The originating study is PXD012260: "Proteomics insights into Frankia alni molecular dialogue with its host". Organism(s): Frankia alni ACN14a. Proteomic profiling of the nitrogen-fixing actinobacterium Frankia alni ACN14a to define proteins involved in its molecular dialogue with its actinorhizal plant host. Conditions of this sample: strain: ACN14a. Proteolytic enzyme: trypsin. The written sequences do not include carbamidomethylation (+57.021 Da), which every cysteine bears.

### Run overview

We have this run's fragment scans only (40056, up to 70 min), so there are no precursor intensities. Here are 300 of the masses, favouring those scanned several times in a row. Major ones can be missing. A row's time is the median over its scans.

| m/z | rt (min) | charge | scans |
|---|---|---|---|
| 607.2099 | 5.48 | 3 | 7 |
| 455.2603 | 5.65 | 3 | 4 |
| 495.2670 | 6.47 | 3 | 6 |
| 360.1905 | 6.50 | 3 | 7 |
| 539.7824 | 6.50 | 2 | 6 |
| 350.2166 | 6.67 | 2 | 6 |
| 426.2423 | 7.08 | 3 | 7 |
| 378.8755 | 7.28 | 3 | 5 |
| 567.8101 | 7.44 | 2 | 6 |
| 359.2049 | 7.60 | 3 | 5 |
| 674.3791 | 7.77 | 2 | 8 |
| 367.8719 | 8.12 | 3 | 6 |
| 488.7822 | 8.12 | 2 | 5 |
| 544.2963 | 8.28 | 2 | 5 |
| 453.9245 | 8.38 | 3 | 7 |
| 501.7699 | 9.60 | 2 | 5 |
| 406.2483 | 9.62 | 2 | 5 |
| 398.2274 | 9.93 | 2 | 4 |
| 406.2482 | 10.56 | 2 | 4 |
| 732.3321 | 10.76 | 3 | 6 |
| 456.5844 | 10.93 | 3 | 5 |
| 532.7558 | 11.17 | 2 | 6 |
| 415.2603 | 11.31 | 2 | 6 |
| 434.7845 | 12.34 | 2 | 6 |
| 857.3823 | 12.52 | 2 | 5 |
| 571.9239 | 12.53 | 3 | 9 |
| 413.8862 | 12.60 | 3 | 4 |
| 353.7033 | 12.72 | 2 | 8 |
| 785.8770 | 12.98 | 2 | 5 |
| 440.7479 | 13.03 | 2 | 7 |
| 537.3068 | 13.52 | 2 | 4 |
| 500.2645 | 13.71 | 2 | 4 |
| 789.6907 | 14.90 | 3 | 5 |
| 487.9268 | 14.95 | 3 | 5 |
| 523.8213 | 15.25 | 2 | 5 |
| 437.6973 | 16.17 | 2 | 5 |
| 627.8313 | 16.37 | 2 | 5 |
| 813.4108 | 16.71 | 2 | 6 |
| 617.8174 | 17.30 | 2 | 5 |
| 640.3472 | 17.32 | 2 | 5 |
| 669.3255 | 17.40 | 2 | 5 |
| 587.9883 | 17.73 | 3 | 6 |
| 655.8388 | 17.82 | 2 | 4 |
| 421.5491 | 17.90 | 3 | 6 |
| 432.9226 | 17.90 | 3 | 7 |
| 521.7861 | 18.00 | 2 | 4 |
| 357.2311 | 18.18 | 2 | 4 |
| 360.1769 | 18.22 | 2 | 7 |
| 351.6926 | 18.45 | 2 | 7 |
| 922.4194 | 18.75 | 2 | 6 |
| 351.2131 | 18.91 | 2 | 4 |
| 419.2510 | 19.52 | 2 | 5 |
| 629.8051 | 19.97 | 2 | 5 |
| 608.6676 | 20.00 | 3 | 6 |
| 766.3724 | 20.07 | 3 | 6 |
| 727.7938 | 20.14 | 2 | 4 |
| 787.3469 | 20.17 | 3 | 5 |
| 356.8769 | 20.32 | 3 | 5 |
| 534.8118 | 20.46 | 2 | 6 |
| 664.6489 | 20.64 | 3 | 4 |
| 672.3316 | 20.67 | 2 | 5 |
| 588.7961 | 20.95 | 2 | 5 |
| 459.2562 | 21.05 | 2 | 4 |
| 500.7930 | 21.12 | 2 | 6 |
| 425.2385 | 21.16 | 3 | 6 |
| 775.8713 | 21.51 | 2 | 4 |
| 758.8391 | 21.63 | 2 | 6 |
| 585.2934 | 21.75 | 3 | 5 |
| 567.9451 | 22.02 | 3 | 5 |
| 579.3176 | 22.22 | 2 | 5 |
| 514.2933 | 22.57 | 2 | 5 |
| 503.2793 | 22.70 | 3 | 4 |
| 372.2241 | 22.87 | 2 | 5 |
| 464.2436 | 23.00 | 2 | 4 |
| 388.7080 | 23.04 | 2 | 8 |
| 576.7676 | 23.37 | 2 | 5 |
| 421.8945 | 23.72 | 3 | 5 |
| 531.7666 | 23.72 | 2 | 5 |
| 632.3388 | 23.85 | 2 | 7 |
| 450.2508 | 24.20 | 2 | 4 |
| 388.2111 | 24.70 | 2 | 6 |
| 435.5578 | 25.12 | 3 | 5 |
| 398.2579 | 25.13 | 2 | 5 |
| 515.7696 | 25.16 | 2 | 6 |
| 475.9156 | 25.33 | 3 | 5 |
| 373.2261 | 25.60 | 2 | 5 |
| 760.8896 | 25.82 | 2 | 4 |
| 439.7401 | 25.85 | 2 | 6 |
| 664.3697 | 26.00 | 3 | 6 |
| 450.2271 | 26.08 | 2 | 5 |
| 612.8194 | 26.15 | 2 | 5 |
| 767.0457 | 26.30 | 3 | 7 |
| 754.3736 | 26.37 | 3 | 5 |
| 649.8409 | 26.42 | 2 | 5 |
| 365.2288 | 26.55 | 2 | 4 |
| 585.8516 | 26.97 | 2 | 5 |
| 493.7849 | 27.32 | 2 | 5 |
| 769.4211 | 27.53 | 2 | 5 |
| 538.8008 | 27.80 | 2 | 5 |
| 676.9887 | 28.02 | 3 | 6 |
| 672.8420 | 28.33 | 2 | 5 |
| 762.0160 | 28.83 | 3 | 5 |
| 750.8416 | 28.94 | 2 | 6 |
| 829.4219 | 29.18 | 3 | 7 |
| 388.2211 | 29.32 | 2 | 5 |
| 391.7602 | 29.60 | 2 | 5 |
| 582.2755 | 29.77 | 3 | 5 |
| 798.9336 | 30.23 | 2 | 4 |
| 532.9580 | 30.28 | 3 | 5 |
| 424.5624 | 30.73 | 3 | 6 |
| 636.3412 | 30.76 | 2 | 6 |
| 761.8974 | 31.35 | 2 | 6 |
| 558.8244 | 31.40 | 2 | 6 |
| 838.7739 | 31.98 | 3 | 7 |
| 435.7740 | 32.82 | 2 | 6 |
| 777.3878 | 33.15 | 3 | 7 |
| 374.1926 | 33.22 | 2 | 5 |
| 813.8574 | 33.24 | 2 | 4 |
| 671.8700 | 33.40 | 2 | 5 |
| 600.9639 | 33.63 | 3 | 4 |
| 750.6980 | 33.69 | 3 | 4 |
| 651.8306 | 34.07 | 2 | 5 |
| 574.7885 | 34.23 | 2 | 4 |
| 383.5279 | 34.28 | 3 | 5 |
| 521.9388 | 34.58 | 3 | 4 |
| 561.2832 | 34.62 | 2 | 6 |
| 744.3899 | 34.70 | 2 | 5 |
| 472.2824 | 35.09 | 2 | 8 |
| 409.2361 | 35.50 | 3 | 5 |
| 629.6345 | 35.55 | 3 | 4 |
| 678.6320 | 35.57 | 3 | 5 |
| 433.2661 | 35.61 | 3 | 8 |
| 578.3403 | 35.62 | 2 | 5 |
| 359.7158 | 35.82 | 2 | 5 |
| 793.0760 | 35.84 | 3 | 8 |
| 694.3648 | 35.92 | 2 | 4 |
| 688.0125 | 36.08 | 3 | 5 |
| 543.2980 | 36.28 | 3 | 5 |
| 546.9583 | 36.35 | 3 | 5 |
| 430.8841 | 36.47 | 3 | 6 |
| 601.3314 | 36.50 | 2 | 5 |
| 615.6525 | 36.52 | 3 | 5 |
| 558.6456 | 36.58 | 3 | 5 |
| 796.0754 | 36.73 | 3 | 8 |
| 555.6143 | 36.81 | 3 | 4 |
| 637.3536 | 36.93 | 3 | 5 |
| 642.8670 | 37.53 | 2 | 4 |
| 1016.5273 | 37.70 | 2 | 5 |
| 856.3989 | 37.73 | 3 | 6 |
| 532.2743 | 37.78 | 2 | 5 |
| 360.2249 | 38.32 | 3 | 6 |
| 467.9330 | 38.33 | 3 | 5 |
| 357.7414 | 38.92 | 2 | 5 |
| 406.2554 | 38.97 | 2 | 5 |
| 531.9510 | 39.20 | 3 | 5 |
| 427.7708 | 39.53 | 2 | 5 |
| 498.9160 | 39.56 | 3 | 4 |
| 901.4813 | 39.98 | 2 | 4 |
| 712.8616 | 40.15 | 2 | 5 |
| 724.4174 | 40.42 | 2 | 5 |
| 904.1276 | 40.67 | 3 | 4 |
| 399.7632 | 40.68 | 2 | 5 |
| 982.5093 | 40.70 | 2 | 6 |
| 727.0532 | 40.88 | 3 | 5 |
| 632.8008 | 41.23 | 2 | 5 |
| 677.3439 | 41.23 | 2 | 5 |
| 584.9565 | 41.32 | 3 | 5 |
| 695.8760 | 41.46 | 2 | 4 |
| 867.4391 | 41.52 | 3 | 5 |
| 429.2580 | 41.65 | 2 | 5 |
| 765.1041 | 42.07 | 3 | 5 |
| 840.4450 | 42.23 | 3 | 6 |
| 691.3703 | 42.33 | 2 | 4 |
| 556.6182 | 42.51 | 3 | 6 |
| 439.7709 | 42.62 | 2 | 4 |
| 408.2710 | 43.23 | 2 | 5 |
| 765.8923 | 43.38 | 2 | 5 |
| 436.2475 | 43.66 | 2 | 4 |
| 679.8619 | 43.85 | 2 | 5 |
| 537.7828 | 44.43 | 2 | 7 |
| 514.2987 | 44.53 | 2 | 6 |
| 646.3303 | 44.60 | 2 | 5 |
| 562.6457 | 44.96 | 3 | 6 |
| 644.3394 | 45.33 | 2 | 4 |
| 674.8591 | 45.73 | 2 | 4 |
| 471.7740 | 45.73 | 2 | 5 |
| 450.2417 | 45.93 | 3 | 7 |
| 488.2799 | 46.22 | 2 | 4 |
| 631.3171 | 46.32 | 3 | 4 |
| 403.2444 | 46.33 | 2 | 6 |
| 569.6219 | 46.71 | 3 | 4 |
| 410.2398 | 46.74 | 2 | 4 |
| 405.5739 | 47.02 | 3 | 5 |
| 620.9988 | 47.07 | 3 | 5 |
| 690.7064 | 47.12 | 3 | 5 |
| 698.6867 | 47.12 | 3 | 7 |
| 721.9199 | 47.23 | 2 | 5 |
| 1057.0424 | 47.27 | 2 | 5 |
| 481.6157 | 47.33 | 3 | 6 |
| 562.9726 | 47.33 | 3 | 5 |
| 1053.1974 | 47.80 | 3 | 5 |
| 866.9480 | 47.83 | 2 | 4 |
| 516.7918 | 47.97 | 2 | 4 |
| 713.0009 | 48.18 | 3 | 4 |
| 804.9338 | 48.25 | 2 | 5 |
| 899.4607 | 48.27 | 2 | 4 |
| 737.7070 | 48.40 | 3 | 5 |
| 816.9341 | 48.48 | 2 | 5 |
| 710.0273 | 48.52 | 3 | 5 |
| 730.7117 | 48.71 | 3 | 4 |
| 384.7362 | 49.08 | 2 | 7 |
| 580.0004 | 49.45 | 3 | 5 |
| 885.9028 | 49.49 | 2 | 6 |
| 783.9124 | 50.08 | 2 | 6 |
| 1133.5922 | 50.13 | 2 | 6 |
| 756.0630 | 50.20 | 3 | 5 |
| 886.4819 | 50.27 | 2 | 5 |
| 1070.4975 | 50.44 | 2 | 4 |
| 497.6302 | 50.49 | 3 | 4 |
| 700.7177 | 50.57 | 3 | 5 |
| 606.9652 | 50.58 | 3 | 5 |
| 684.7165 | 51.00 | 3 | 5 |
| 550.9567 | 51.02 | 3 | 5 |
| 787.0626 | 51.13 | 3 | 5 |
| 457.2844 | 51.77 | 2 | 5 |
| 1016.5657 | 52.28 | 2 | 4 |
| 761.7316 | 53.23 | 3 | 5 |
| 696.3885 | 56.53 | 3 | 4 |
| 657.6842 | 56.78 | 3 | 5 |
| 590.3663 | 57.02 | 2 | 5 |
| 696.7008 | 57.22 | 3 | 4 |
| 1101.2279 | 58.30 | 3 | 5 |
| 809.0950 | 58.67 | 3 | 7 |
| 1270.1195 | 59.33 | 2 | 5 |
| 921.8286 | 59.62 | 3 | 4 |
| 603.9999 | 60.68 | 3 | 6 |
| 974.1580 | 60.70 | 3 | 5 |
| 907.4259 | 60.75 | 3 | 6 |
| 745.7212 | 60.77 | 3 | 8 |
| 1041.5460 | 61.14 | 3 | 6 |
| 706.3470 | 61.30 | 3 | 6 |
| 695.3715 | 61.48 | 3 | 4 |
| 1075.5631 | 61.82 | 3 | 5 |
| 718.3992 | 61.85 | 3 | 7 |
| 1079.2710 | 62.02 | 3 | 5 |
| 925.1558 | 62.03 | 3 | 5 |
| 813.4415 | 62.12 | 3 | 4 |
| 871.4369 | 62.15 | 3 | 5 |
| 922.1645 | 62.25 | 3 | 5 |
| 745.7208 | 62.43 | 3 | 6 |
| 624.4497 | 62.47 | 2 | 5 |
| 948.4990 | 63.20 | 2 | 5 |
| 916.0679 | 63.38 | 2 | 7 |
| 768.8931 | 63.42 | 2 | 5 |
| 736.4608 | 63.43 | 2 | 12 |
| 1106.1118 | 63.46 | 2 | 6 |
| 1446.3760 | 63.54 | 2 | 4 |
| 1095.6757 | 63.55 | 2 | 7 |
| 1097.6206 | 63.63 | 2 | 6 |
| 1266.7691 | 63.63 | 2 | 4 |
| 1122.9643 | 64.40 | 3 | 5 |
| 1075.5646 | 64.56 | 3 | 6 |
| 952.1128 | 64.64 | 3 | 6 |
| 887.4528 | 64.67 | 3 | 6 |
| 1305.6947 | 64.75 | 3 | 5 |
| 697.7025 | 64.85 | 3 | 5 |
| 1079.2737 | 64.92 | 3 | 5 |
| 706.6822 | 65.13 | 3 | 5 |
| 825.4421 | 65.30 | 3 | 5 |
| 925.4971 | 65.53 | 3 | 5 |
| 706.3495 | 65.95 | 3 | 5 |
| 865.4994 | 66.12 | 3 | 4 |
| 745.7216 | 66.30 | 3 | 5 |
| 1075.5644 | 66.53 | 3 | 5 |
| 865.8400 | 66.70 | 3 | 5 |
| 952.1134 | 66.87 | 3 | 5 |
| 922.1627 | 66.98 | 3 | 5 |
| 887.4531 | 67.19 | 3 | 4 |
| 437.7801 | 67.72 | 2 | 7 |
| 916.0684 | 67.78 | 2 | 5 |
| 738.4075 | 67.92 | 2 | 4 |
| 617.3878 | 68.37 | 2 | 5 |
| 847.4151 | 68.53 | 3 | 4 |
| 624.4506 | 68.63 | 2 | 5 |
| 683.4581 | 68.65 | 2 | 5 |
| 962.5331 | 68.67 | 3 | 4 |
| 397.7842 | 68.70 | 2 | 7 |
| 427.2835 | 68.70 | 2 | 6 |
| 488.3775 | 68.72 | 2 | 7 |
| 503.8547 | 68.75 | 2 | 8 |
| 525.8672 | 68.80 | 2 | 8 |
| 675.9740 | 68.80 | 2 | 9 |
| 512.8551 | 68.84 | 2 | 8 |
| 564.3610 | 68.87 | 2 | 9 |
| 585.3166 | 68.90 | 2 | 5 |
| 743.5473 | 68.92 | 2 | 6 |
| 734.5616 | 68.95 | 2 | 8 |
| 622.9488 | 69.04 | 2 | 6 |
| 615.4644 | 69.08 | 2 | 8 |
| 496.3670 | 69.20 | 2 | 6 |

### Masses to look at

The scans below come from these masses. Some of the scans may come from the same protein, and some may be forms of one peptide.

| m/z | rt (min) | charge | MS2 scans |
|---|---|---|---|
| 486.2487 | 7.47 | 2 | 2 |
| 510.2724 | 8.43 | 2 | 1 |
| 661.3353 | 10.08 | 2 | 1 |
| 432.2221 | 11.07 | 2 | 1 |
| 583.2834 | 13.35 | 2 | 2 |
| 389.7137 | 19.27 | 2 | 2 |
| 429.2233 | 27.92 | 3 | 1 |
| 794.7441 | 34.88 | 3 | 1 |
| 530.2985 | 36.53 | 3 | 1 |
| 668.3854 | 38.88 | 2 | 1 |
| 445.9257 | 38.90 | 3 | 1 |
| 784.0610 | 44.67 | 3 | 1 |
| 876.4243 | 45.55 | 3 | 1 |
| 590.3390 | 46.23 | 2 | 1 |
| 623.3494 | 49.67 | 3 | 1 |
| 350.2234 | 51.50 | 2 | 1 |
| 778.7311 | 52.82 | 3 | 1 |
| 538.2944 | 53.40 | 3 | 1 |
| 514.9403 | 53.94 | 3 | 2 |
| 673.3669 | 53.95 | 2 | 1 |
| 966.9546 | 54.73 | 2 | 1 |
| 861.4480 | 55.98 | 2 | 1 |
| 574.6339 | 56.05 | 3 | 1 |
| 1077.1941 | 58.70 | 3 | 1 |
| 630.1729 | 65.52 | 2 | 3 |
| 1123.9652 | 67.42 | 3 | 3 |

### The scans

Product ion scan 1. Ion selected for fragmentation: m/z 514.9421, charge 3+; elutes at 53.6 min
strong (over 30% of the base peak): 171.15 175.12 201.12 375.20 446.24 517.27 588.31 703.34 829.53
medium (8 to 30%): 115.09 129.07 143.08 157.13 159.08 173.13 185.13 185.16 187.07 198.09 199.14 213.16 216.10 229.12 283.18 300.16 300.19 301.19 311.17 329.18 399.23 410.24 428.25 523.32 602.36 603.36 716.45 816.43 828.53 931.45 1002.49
Peak identities: 175.12 = y1+, 375.20 = y3+, 446.24 = y4+, 517.27 = y5+, 588.31 = y6+, 703.34 = y7+, 816.43 = y8+, 931.45 = y9+, 1002.49 = y10+, 129.07 = b2+, 216.10 = b3+, 329.18 = b4+, 428.25 = b5+, 198.09 = b3-H2O+, 311.17 = b4-H2O+, 410.24 = b5-H2O+, 523.32 = b6-H2O+, 301.19 = a4+, 115.09 = internal-AA-CO, 143.08 = internal-AA, 157.13 = internal-LA-CO, 159.08 = internal-AS, 173.13 = internal-SI-CO, 185.13 = internal-LA, 185.16 = internal-IV-CO, 187.07 = internal-AD, 201.12 = internal-SI, 213.16 = internal-IV, 229.12 = internal-DI, 300.16 = internal-LAD, 300.19 = internal-SIV, 399.23 = internal-VLAD
Best hit: GASIVLADIDAAAAER
Est. probability: 99%
Other contenders: none found
From: Short chain dehydrogenase/reductase (FRAAL4034, Q0RIJ2)

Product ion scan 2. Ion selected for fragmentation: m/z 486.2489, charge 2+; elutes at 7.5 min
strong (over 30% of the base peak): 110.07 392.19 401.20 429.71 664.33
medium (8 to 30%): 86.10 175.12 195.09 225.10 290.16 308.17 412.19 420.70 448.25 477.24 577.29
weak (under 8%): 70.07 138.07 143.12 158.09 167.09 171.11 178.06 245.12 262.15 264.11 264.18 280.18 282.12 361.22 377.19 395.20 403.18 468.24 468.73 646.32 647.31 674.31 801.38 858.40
Peak identities: 175.12 = y1+, 262.15 = y2+, 361.22 = y3+, 448.25 = y4+, 577.29 = y5+, 664.33 = y6+, 801.38 = y7+, 401.20 = y7++, 858.40 = y8+, 429.71 = y8++, 171.11 = b2+, 308.17 = b3+, 395.20 = b4+, 158.09 = y1-NH3+, 245.12 = y2-NH3+, 646.32 = y6-H2O+, 392.19 = y7-H2O++, 420.70 = y8-H2O++, 290.16 = b3-H2O+, 377.19 = b4-H2O+, 143.12 = a2+, 280.18 = a3+, 477.24 = precursor-H2O++, 167.09 = internal-GH-CO, 195.09 = internal-GH, 225.10 = internal-HS, 264.11 = internal-GHS-H2O, 282.12 = internal-GHS, 403.18 = internal-SESV, 86.10 = imm(L/I), 110.07 = imm(H)
Best hit: LGHSESVSR
Est. probability: 99%
Other contenders: none found
From: Leucine--tRNA ligase (leuS, Q0RCJ1)

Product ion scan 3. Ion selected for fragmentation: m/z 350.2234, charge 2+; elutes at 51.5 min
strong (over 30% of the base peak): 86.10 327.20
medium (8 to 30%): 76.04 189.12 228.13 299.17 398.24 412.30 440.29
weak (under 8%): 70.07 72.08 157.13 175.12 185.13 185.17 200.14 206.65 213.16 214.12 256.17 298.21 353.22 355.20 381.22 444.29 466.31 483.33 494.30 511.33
Peak identities: 76.04 = y1+, 189.12 = y2+, 213.16 = b2+, 327.20 = b3+, 440.29 = b4+, 511.33 = b5+, 494.30 = b5-NH3+, 185.17 = a2+, 483.33 = a5+, 157.13 = internal-IA-CO, 185.13 = internal-IA, 200.14 = internal-NI-CO, 214.12 = internal-VN, 228.13 = internal-NI, 298.21 = internal-IAL, 299.17 = internal-NIA, 398.24 = internal-VNIA, 72.08 = imm(V), 86.10 = imm(L/I)
Best hit: IVNIALG
Est. probability: 98%
Other contenders: none found
From: Leucine--tRNA ligase (leuS, Q0RCJ1)

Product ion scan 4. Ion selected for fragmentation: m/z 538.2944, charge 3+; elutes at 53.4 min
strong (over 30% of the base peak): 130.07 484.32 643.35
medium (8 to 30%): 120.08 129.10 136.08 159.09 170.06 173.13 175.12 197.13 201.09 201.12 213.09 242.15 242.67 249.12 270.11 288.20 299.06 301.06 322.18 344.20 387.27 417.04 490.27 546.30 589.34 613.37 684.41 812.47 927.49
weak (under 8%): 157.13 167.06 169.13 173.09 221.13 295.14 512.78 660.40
Peak identities: 175.12 = y1+, 288.20 = y2+, 387.27 = y3+, 484.32 = y4+, 242.67 = y4++, 613.37 = y5+, 684.41 = y6+, 812.47 = y8+, 927.49 = y9+, 512.78 = y10++, 249.12 = b2+, 490.27 = b4+, 589.34 = b5+, 344.20 = b3-H2O+, 221.13 = a2+, 169.13 = internal-VP-CO, 173.09 = internal-AE-CO, 197.13 = internal-VP, 201.09 = internal-AE, 213.09 = internal-PD, 242.15 = internal-LQ, 270.11 = internal-PDG, 120.08 = imm(F)
Best hit: FTLQVPDGAAEPVIR
Est. probability: 99%
Other contenders: none found
From: Leucine--tRNA ligase (leuS, Q0RCJ1)

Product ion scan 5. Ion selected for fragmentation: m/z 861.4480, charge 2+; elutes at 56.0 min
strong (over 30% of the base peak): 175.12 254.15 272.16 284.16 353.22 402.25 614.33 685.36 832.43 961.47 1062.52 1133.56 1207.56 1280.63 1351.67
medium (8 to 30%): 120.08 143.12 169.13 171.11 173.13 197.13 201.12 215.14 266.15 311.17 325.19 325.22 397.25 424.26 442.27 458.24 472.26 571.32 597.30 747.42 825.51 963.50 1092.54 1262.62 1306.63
Peak identities: 175.12 = y1+, 402.25 = y3+, 614.33 = y5+, 685.36 = y6+, 832.43 = y7+, 961.47 = y8+, 1062.52 = y9+, 1133.56 = y10+, 1280.63 = y11+, 1351.67 = y12+, 171.11 = b2+, 272.16 = b3+, 442.27 = b5+, 597.30 = y5-NH3+, 1262.62 = y11-H2O+, 254.15 = b3-H2O+, 353.22 = b4-H2O+, 424.26 = b5-H2O+, 571.32 = b6-H2O+, 143.12 = a2+, 173.13 = internal-TV-CO, 197.13 = internal-LT-H2O, 201.12 = internal-TV, 215.14 = internal-LT, 120.08 = imm(F)
Best hit: GLTVAFATEFAPDNIR
Est. probability: 99%
Other contenders: none found
From: Short chain dehydrogenase/reductase (FRAAL4034, Q0RIJ2)

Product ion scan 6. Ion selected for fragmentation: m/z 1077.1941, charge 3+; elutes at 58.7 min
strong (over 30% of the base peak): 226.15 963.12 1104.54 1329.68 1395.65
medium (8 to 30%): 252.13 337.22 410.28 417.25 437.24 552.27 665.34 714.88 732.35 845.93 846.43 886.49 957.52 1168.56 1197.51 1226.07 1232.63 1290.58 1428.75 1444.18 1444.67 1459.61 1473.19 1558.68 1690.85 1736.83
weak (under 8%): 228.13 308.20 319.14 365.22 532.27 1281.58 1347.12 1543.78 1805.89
Peak identities: no assignments
Best hit: no peptide assigned
Some peaks fit a peptide that may have been co-isolated: LGIGPPIENGFYYDFDVPKPFQAEDLER (3+), giving 417.25 = y3+, 532.27 = y4+, 732.35 = y6+, 1104.54 = y9+, 1232.63 = y10+, 1329.68 = y11+, 1428.75 = y12+, 1543.78 = y13+, 1690.85 = y14+

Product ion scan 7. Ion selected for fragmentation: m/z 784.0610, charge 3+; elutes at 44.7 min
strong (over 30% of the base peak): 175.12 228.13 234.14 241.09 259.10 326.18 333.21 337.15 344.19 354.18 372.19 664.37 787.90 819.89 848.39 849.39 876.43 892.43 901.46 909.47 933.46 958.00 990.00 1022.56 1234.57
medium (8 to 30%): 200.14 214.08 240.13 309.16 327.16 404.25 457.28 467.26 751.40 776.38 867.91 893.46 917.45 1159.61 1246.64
Peak identities: 234.14 = y2+, 333.21 = y3+, 404.25 = y4+, 664.37 = y6+, 751.40 = y7+, 909.47 = y9+, 1022.56 = y10+, 1159.61 = y11+, 1246.64 = y12+, 776.38 = y15++, 819.89 = y16++, 876.43 = y17++, 933.46 = y18++, 990.00 = y19++, 259.10 = b4+, 372.19 = b5+, 892.43 = b19++, 787.90 = y16-CH4SO++, 867.91 = y17-NH3++, 901.46 = y18-CH4SO++, 958.00 = y19-CH4SO++, 241.09 = b4-H2O+, 354.18 = b5-H2O+, 467.26 = b6-H2O+, 344.19 = a5+, 200.14 = internal-IN-CO, 228.13 = internal-IN
Best hit: GGGSIINISSM(+15.99)ASHLGTSPYAVSK
Est. probability: 99%
Other contenders: none found
From: Short chain dehydrogenase/reductase (FRAAL4034, Q0RIJ2)

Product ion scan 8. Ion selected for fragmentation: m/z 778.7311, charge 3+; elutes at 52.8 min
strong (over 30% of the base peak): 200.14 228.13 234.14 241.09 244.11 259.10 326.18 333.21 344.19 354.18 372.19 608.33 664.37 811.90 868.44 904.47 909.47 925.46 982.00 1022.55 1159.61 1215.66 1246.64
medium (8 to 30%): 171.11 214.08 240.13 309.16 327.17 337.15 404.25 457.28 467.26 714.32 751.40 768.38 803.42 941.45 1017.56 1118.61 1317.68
Compared with scan 7, this peptide measures about 15.99 Da lighter. The peaks in common include scan 7's y3+, y4+, y6+, y7+, y9+, y10+, y11+ and y12+. Moved by the same mass, divided by the ion's charge: that scan's y15++ to 768.38, y16++ to 811.90, y17++ to 868.44, y18++ to 925.46, y19++ to 982.00.
Peak identities: 234.14 = y2+, 333.21 = y3+, 404.25 = y4+, 664.37 = y6+, 751.40 = y7+, 909.47 = y9+, 1022.55 = y10+, 1159.61 = y11+, 1246.64 = y12+, 1317.68 = y13+, 768.38 = y15++, 811.90 = y16++, 868.44 = y17++, 925.46 = y18++, 982.00 = y19++, 259.10 = b4+, 372.19 = b5+, 241.09 = b4-H2O+, 354.18 = b5-H2O+, 467.26 = b6-H2O+, 344.19 = a5+, 171.11 = internal-LG, 200.14 = internal-IN-CO, 228.13 = internal-IN
Best hit: GGGSIINISSMASHLGTSPYAVSK
Est. probability: 99%
Other contenders: none found
From: Short chain dehydrogenase/reductase (FRAAL4034, Q0RIJ2)
Likely co-fragmented peptide: WGVPTITNDGVSIAK (2+), giving 244.11 = b2+, 904.47 = y9+, 1017.56 = y10+, 1118.61 = y11+, 1215.66 = y12+

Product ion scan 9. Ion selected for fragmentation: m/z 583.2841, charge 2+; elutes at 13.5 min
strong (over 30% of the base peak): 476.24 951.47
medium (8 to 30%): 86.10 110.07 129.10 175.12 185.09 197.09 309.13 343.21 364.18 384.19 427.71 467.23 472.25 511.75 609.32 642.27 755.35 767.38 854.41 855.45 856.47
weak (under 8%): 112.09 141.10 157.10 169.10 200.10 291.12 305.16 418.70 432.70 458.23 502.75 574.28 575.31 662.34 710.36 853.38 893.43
Peak identities: 175.12 = y1+, 343.21 = y3+, 472.25 = y4+, 609.32 = y5+, 305.16 = y5++, 710.36 = y6+, 767.38 = y7+, 384.19 = y7++, 854.41 = y8+, 427.71 = y8++, 951.47 = y9+, 476.24 = y9++, 511.75 = y10++, 418.70 = y8-H2O++, 467.23 = y9-H2O++, 502.75 = y10-H2O++, 197.09 = b2-H2O+, 574.28 = precursor-H2O++, 141.10 = internal-AP-CO, 157.10 = internal-PS-CO, 169.10 = internal-AP, 185.09 = internal-PS, 110.07 = imm(H), 112.09 = imm(R-NH3)
Best hit: (+42.01)-TAPSGTHEPAR
Est. probability: 99%
Other contenders: none found
From: Short chain dehydrogenase/reductase (FRAAL4034, Q0RIJ2)

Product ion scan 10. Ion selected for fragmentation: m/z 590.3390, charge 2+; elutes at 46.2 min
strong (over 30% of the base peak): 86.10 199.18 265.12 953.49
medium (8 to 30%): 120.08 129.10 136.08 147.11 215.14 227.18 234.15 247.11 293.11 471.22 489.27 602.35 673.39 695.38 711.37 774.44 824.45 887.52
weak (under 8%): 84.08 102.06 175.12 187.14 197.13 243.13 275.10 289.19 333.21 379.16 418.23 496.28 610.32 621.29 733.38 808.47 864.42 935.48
Peak identities: 147.11 = y1+, 234.15 = y2+, 333.21 = y3+, 496.28 = y4+, 610.32 = y5+, 711.37 = y6+, 824.45 = y7+, 953.49 = y8+, 227.18 = b2+, 129.10 = y1-H2O+, 935.48 = y8-H2O+, 199.18 = a2+, 187.14 = internal-LT-CO, 197.13 = internal-LT-H2O, 215.14 = internal-LT, 243.13 = internal-IE, 379.16 = internal-TNY, 84.08 = imm(K-NH3), 86.10 = imm(L/I), 102.06 = imm(E), 136.08 = imm(Y)
Best hit: LIELTNYVSK
Est. probability: 90%
Other contenders: none found
From: Leucine--tRNA ligase (leuS, Q0RCJ1)
Likely co-fragmented peptide: VLRPGGDLVMSADALTR (3+), giving 175.12 = y1+, 695.38 = b7+, 733.38 = y7+, 808.47 = b8+, 864.42 = y8+

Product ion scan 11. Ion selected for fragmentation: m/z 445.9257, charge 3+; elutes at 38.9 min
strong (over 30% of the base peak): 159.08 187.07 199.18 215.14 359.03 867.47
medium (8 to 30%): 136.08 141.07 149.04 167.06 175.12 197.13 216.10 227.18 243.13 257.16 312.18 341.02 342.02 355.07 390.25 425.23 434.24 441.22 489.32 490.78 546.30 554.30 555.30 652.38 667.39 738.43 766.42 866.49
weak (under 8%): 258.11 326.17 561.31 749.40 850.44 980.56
Against scan 10, this peptide measures about 156.09 Da heavier. Recurring here: that scan's b2+. Moved by the same mass: that scan's y2+ to 390.25 (y3+ here), y3+ to 489.32 (y4+ here), y4+ to 652.38 (y5+ here), y5+ to 766.42 (y6+ here), y6+ to 867.47 (y7+ here).
Peak identities: 175.12 = y1+, 390.25 = y3+, 489.32 = y4+, 652.38 = y5+, 766.42 = y6+, 867.47 = y7+, 434.24 = y7++, 980.56 = y8+, 490.78 = y8++, 555.30 = y9++, 227.18 = b2+, 749.40 = y6-NH3+, 850.44 = y7-NH3+, 425.23 = y7-H2O++, 546.30 = y9-H2O++, 199.18 = a2+, 197.13 = internal-LT-H2O, 215.14 = internal-LT, 216.10 = internal-TN, 243.13 = internal-IE, 136.08 = imm(Y)
Best hit: LIELTNYVSKR
Est. probability: 99%
Other contenders: none found
From: Leucine--tRNA ligase (leuS, Q0RCJ1)
Likely co-fragmented peptide: DAAGGVQAIIEHR (3+), giving 187.07 = b2+, 258.11 = b3+, 312.18 = y2+, 441.22 = y3+, 554.30 = y4+, 667.39 = y5+, 738.43 = y6+, 866.49 = y7+

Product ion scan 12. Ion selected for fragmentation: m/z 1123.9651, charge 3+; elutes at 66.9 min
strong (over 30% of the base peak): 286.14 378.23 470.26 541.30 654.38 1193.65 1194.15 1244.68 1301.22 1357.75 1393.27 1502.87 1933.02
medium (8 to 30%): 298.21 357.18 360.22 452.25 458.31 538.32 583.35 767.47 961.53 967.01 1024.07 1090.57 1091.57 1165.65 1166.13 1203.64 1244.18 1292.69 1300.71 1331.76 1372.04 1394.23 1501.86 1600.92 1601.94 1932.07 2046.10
Peak identities: no assignments
Best hit: unidentified

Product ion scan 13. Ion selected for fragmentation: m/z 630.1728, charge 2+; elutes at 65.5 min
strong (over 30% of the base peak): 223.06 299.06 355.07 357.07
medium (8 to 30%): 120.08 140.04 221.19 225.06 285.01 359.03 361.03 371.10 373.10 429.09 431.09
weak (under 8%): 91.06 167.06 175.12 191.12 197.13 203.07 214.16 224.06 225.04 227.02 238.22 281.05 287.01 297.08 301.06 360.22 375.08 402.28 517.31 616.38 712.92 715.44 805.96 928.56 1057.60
Peak identities: no assignments
Best hit: no peptide assigned

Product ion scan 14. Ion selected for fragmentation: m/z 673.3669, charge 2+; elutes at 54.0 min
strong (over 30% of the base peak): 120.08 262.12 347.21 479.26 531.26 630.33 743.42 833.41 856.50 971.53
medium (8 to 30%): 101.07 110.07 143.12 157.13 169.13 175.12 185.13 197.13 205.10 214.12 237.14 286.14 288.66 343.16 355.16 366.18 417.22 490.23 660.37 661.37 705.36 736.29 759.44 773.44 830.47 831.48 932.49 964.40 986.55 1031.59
Peak identities: 175.12 = y1+, 417.22 = y4+, 531.26 = y5+, 630.33 = y6+, 743.42 = y7+, 856.50 = y8+, 971.53 = y9+, 205.10 = b2+, 262.12 = b3+, 490.23 = b5+, 214.12 = internal-VN, 286.14 = internal-GID, 343.16 = internal-GGID, 120.08 = imm(F)
Best hit: FGGIDILVNNAGR
Est. probability: 99%
Other contenders: none found
From: Short chain dehydrogenase/reductase (FRAAL4034, Q0RIJ2)
Likely co-fragmented peptide: HVEIPEQVVNVGDEILVK (3+), giving 237.14 = b2+, 366.18 = b3+, 479.26 = b4+, 705.36 = b6+, 773.44 = y7+, 833.41 = b7+, 932.49 = b8+, 986.55 = y9+

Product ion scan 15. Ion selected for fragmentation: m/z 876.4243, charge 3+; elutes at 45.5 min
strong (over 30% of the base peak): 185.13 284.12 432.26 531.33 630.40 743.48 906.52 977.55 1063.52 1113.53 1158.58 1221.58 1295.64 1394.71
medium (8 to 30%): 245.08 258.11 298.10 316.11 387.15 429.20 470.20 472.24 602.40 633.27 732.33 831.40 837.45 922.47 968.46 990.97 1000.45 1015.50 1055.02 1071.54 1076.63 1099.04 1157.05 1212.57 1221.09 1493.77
Peak identities: no assignments
Best hit: no confident match

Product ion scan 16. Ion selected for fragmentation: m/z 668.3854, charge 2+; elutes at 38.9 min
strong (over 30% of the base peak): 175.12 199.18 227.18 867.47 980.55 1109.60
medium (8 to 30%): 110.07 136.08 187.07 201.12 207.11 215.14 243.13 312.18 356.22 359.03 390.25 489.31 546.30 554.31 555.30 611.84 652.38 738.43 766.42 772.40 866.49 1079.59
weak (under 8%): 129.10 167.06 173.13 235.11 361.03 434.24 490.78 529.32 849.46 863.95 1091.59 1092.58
The same neutral mass as scan 11, in a different charge state and at about the same time. Recurring here: that scan's y4+, y5+, y6+, y7+, y7++, y8+, y8++ and y9++.
Peak identities: 175.12 = y1+, 390.25 = y3+, 489.31 = y4+, 652.38 = y5+, 766.42 = y6+, 867.47 = y7+, 434.24 = y7++, 980.55 = y8+, 490.78 = y8++, 1109.60 = y9+, 555.30 = y9++, 611.84 = y10++, 227.18 = b2+, 356.22 = b3+, 849.46 = y7-H2O+, 1091.59 = y9-H2O+, 1092.58 = y9-NH3+, 546.30 = y9-H2O++, 199.18 = a2+, 215.14 = internal-LT, 243.13 = internal-IE, 136.08 = imm(Y)
Best hit: LIELTNYVSKR
Est. probability: 99%
Other contenders: none found
From: Leucine--tRNA ligase (leuS, Q0RCJ1)

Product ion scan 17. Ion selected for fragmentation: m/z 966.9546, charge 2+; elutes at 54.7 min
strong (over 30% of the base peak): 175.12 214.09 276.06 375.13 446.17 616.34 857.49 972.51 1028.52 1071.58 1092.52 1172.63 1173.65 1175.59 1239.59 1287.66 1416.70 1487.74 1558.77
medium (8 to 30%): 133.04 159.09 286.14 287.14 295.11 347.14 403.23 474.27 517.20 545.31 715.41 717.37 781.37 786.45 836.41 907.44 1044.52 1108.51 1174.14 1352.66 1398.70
Peak identities: 175.12 = y1+, 403.23 = y3+, 474.27 = y4+, 545.31 = y5+, 616.34 = y6+, 715.41 = y7+, 786.45 = y8+, 857.49 = y9+, 972.51 = y10+, 1071.58 = y11+, 1172.63 = y12+, 1287.66 = y13+, 1416.70 = y14+, 1487.74 = y15+, 1558.77 = y16+, 276.06 = b2+, 375.13 = b3+, 446.17 = b4+, 517.20 = b5+, 287.14 = y2-NH3+, 1398.70 = y14-H2O+, 133.04 = a1+, 347.14 = a3+, 286.14 = internal-DVA
Best hit: CDVAAEDTVDAAVAAAVER
Est. probability: 99%
Other contenders: none found
From: Short chain dehydrogenase/reductase (FRAAL4034, Q0RIJ2)

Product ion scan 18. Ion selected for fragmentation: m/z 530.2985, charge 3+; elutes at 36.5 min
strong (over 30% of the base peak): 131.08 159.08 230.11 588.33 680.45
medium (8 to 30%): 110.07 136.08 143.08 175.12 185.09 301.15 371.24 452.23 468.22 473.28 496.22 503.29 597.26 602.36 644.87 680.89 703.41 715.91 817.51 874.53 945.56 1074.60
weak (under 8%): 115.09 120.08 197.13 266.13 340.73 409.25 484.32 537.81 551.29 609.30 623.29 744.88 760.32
Peak identities: 175.12 = y1+, 371.24 = y3+, 484.32 = y4+, 680.45 = y6+, 340.73 = y6++, 817.51 = y7+, 409.25 = y7++, 874.53 = y8+, 945.56 = y9+, 473.28 = y9++, 1074.60 = y10+, 537.81 = y10++, 588.33 = y11++, 644.87 = y12++, 715.91 = y14++, 159.08 = b2+, 230.11 = b3+, 301.15 = b4+, 131.08 = a2+, 115.09 = internal-AA-CO, 143.08 = internal-AA, 197.13 = internal-PV, 266.13 = internal-AGH, 110.07 = imm(H)
Best hit: SAAALTEAGHPVLPVR
Est. probability: 99%
Other contenders: none found
From: Short chain dehydrogenase/reductase (FRAAL4034, Q0RIJ2)

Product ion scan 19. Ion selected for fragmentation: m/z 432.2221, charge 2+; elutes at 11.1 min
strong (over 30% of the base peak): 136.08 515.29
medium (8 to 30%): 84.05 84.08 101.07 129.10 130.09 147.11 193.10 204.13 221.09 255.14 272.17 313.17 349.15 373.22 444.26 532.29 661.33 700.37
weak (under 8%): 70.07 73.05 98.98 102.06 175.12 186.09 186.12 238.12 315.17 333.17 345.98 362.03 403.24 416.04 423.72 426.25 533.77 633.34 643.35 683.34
Peak identities: 175.12 = y1+, 272.17 = y2+, 373.22 = y3+, 444.26 = y4+, 515.29 = y5+, 643.35 = y6+, 700.37 = y7+, 221.09 = b2+, 349.15 = b3+, 255.14 = y2-NH3+, 426.25 = y4-H2O+, 313.17 = y6-H2O++, 193.10 = a2+, 186.09 = internal-GQ, 70.07 = imm(P), 84.05 = imm(Q-NH3), 101.07 = imm(Q), 136.08 = imm(Y)
Best hit: YGQAATPR
Est. probability: 99%
Other contenders: none found
From: Leucine--tRNA ligase (leuS, Q0RCJ1)

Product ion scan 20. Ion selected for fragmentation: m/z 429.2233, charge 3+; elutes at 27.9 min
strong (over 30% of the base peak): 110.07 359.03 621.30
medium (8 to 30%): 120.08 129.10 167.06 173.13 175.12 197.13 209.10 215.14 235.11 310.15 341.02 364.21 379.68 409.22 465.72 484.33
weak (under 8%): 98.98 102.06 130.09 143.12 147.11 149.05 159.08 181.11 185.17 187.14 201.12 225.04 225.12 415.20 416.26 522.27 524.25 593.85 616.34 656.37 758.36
Peak identities: 175.12 = y1+, 409.22 = y3+, 524.25 = y4+, 621.30 = y5+, 758.36 = y6+, 379.68 = y6++, 415.20 = y7++, 465.72 = y8++, 522.27 = y9++, 225.12 = b2-H2O+, 102.06 = a1+, 215.14 = a2+, 181.11 = internal-AH-CO, 209.10 = internal-AH, 235.11 = internal-YA, 310.15 = internal-TAH, 110.07 = imm(H)
Best hit: ELLTAHPDYAR
Est. probability: 99%
Other contenders: none found
From: Leucine--tRNA ligase (leuS, Q0RCJ1)

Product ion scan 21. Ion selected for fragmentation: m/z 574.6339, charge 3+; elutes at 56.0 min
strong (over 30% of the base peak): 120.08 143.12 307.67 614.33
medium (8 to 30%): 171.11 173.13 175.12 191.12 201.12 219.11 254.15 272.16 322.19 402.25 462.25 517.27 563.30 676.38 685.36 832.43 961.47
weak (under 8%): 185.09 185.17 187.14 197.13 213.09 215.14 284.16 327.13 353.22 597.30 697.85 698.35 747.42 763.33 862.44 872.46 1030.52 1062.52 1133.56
The same neutral mass as scan 5, in a different charge state and at about the same time. Shared peaks include scan 5's y1+, y3+, y5+, y6+, y7+, y8+, y9+ and y10+.
Peak identities: 175.12 = y1+, 402.25 = y3+, 517.27 = y4+, 614.33 = y5+, 307.67 = y5++, 685.36 = y6+, 832.43 = y7+, 961.47 = y8+, 1062.52 = y9+, 1133.56 = y10+, 171.11 = b2+, 272.16 = b3+, 597.30 = y5-NH3+, 254.15 = b3-H2O+, 353.22 = b4-H2O+, 872.46 = b9-H2O+, 143.12 = a2+, 173.13 = internal-TV-CO, 185.09 = internal-PD-CO, 187.14 = internal-LT-CO, 191.12 = internal-AF-CO, 197.13 = internal-LT-H2O, 201.12 = internal-TV, 213.09 = internal-PD, 215.14 = internal-LT, 219.11 = internal-AF, 327.13 = internal-PDN, 120.08 = imm(F)
Best hit: GLTVAFATEFAPDNIR
Est. probability: 99%
Other contenders: none found
From: Short chain dehydrogenase/reductase (FRAAL4034, Q0RIJ2)

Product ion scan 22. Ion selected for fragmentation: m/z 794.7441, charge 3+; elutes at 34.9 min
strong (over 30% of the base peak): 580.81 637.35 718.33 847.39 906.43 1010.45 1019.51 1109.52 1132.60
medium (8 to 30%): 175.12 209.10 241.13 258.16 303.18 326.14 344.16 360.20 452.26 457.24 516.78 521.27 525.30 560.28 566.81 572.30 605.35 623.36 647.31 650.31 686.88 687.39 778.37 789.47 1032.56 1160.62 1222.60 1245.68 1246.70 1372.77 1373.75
Peak identities: 175.12 = y1+, 303.18 = y2+, 360.20 = y3+, 560.28 = y5+, 647.31 = y6+, 847.39 = y8+, 1010.45 = y9+, 1109.52 = y10+, 1222.60 = y11+, 258.16 = b2+, 605.35 = b5+, 789.47 = b7+, 452.26 = b8++, 1032.56 = b9+, 516.78 = b9++, 1160.62 = b10+, 580.81 = b10++, 637.35 = b11++, 1372.77 = b12+, 686.88 = b12++, 241.13 = b2-NH3+, 572.30 = b10-NH3++, 687.39 = b12++ isotope
Best hit: TRPLHLANEQLVYEASAEGQR
Est. probability: 99%
Other contenders: none found
From: Cyclomaltodextrinase (FRAAL2309, Q0RND1)
Likely co-fragmented peptide: NTQLLLQQESGTTR (2+), giving 344.16 = b3+, 457.24 = b4+, 521.27 = y5+, 650.31 = y6+, 778.37 = y7+, 906.43 = y8+, 1019.51 = y9+, 1132.60 = y10+, 1245.68 = y11+

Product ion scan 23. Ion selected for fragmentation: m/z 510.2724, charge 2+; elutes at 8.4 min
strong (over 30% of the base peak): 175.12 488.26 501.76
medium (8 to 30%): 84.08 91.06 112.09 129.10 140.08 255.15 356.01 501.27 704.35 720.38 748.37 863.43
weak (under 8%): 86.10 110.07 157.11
Peak identities: 175.12 = y1+, 863.43 = y8+, 748.37 = b7+, 157.11 = y1-H2O+, 255.15 = y2-NH3+, 720.38 = a7+, 501.27 = precursor-H2O++, 501.76 = precursor-NH3++, 112.09 = imm(R-NH3)
Best hit: RYGQAATPR
Est. probability: 90%
Other contenders: none found
From: Leucine--tRNA ligase (leuS, Q0RCJ1)

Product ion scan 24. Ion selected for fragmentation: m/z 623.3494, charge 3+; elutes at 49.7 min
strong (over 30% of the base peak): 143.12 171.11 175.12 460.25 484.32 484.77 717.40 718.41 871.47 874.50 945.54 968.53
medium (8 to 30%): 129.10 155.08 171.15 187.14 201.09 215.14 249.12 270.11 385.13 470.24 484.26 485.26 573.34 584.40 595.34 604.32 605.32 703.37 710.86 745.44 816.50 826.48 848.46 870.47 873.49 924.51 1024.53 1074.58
Against scan 4, the neutral mass is about 255.16 Da heavier. Shared peaks include that scan's y1+ and y4+. Moved by the same mass: that scan's b4+ to 745.44 (b6+ here).
Peak identities: 175.12 = y1+, 484.32 = y4+, 1024.53 = y10+, 745.44 = b6+, 826.48 = b7-H2O+, 924.51 = b8-NH3+
Best hit: VRFTLQVPDGAAEPVIR
Est. probability: 90%
Other contenders: none found
From: Leucine--tRNA ligase (leuS, Q0RCJ1)

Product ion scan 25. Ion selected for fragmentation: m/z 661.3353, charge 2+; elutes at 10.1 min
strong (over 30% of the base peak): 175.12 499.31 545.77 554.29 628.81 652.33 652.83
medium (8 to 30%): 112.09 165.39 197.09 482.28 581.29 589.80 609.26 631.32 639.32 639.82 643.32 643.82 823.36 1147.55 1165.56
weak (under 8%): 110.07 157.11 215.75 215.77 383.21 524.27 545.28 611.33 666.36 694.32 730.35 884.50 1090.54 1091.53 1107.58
Relative to scan 9, this peptide measures about 156.10 Da heavier. Shared peaks include that scan's y1+. Moved by the same mass, divided by the ion's charge: that scan's y3+ to 499.31 (y4+ here), y5++ to 383.21 (y6++ here), y9+ to 1107.58 (y10+ here), y9++ to 554.29 (y10++ here), y10++ to 589.80 (y11++ here).
Peak identities: 175.12 = y1+, 499.31 = y4+, 383.21 = y6++, 1107.58 = y10+, 554.29 = y10++, 589.80 = y11++, 694.32 = b7+, 823.36 = b8+, 1147.55 = b11+, 157.11 = y1-H2O+, 482.28 = y4-NH3+, 611.33 = y5-NH3+, 1090.54 = y10-NH3+, 545.28 = y10-H2O++, 545.77 = y10-NH3++, 581.29 = y11-NH3++, 197.09 = b2-H2O+, 652.33 = precursor-H2O++, 652.83 = precursor-NH3++, 110.07 = imm(H), 112.09 = imm(R-NH3)
Best hit: (+42.01)-TAPSGTHEPARR
Est. probability: 99%
Other contenders: none found
From: Short chain dehydrogenase/reductase (FRAAL4034, Q0RIJ2)

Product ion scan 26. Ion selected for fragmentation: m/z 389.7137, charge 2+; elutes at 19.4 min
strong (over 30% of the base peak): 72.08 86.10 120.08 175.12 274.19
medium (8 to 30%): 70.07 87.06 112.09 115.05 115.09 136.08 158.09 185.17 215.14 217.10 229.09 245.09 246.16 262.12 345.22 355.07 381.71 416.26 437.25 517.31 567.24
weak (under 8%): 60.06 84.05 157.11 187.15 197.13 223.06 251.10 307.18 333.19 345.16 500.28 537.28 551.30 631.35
Peak identities: 175.12 = y1+, 246.16 = y2+, 345.22 = y3+, 416.26 = y4+, 517.31 = y5+, 631.35 = y6+, 262.12 = b2+, 157.11 = y1-H2O+, 158.09 = y1-NH3+, 500.28 = y5-NH3+, 307.18 = y6-H2O++, 245.09 = b2-NH3+, 345.16 = b3-H2O+, 72.08 = imm(V), 87.06 = imm(N), 112.09 = imm(R-NH3), 120.08 = imm(F)
Best hit: FNTAVAR
Est. probability: 99%
Other contenders: none found
From: Leucine--tRNA ligase (leuS, Q0RCJ1)

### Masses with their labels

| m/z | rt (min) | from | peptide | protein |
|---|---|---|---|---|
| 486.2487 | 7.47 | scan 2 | LGHSESVSR | leuS |
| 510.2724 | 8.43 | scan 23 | RYGQAATPR | leuS |
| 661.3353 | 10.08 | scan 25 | (+42.01)-TAPSGTHEPARR | Short chain dehydrogenase/reductase (Q0RIJ2) |
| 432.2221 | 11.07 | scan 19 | YGQAATPR | leuS |
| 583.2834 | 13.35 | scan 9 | (+42.01)-TAPSGTHEPAR | Short chain dehydrogenase/reductase (Q0RIJ2) |
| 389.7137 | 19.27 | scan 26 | FNTAVAR | leuS |
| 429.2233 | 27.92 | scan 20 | ELLTAHPDYAR | leuS |
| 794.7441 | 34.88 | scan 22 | TRPLHLANEQLVYEASAEGQR | Cyclomaltodextrinase (Q0RND1) |
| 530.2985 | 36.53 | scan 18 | SAAALTEAGHPVLPVR | Short chain dehydrogenase/reductase (Q0RIJ2) |
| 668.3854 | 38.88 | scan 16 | LIELTNYVSKR | leuS |
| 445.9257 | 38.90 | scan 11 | LIELTNYVSKR | leuS |
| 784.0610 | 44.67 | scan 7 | GGGSIINISSM(+15.99)ASHLGTSPYAVSK | Short chain dehydrogenase/reductase (Q0RIJ2) |
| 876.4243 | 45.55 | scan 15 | no label | - |
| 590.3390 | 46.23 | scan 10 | LIELTNYVSK | leuS |
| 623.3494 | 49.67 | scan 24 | VRFTLQVPDGAAEPVIR | leuS |
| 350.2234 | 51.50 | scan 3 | IVNIALG | leuS |
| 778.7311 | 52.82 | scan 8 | GGGSIINISSMASHLGTSPYAVSK | Short chain dehydrogenase/reductase (Q0RIJ2) |
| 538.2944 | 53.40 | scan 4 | FTLQVPDGAAEPVIR | leuS |
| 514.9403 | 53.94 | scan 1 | GASIVLADIDAAAAER | Short chain dehydrogenase/reductase (Q0RIJ2) |
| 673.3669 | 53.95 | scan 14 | FGGIDILVNNAGR | Short chain dehydrogenase/reductase (Q0RIJ2) |
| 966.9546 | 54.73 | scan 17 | CDVAAEDTVDAAVAAAVER | Short chain dehydrogenase/reductase (Q0RIJ2) |
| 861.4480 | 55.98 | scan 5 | GLTVAFATEFAPDNIR | Short chain dehydrogenase/reductase (Q0RIJ2) |
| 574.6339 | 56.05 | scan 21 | GLTVAFATEFAPDNIR | Short chain dehydrogenase/reductase (Q0RIJ2) |
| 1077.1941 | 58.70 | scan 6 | no label | - |
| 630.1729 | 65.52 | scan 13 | no label | - |
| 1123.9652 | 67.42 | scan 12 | no label | - |

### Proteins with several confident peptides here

- Scans 1, 5, 7, 8, 9, 14, 17, 18, 21 and 25: 8 peptides of Short chain dehydrogenase/reductase (FRAAL4034, Q0RIJ2). These scans cover residues 2-13, 40-103, 146-169 and 174-189 of its 261 residues.
- Scans 2, 3, 4, 10, 11, 16, 19, 20, 23, 24 and 26: 10 peptides of Leucine--tRNA ligase (leuS, Q0RCJ1). These scans cover residues 935-960, 985-993, 1019-1046 and 1063-1069 of its 1069 residues.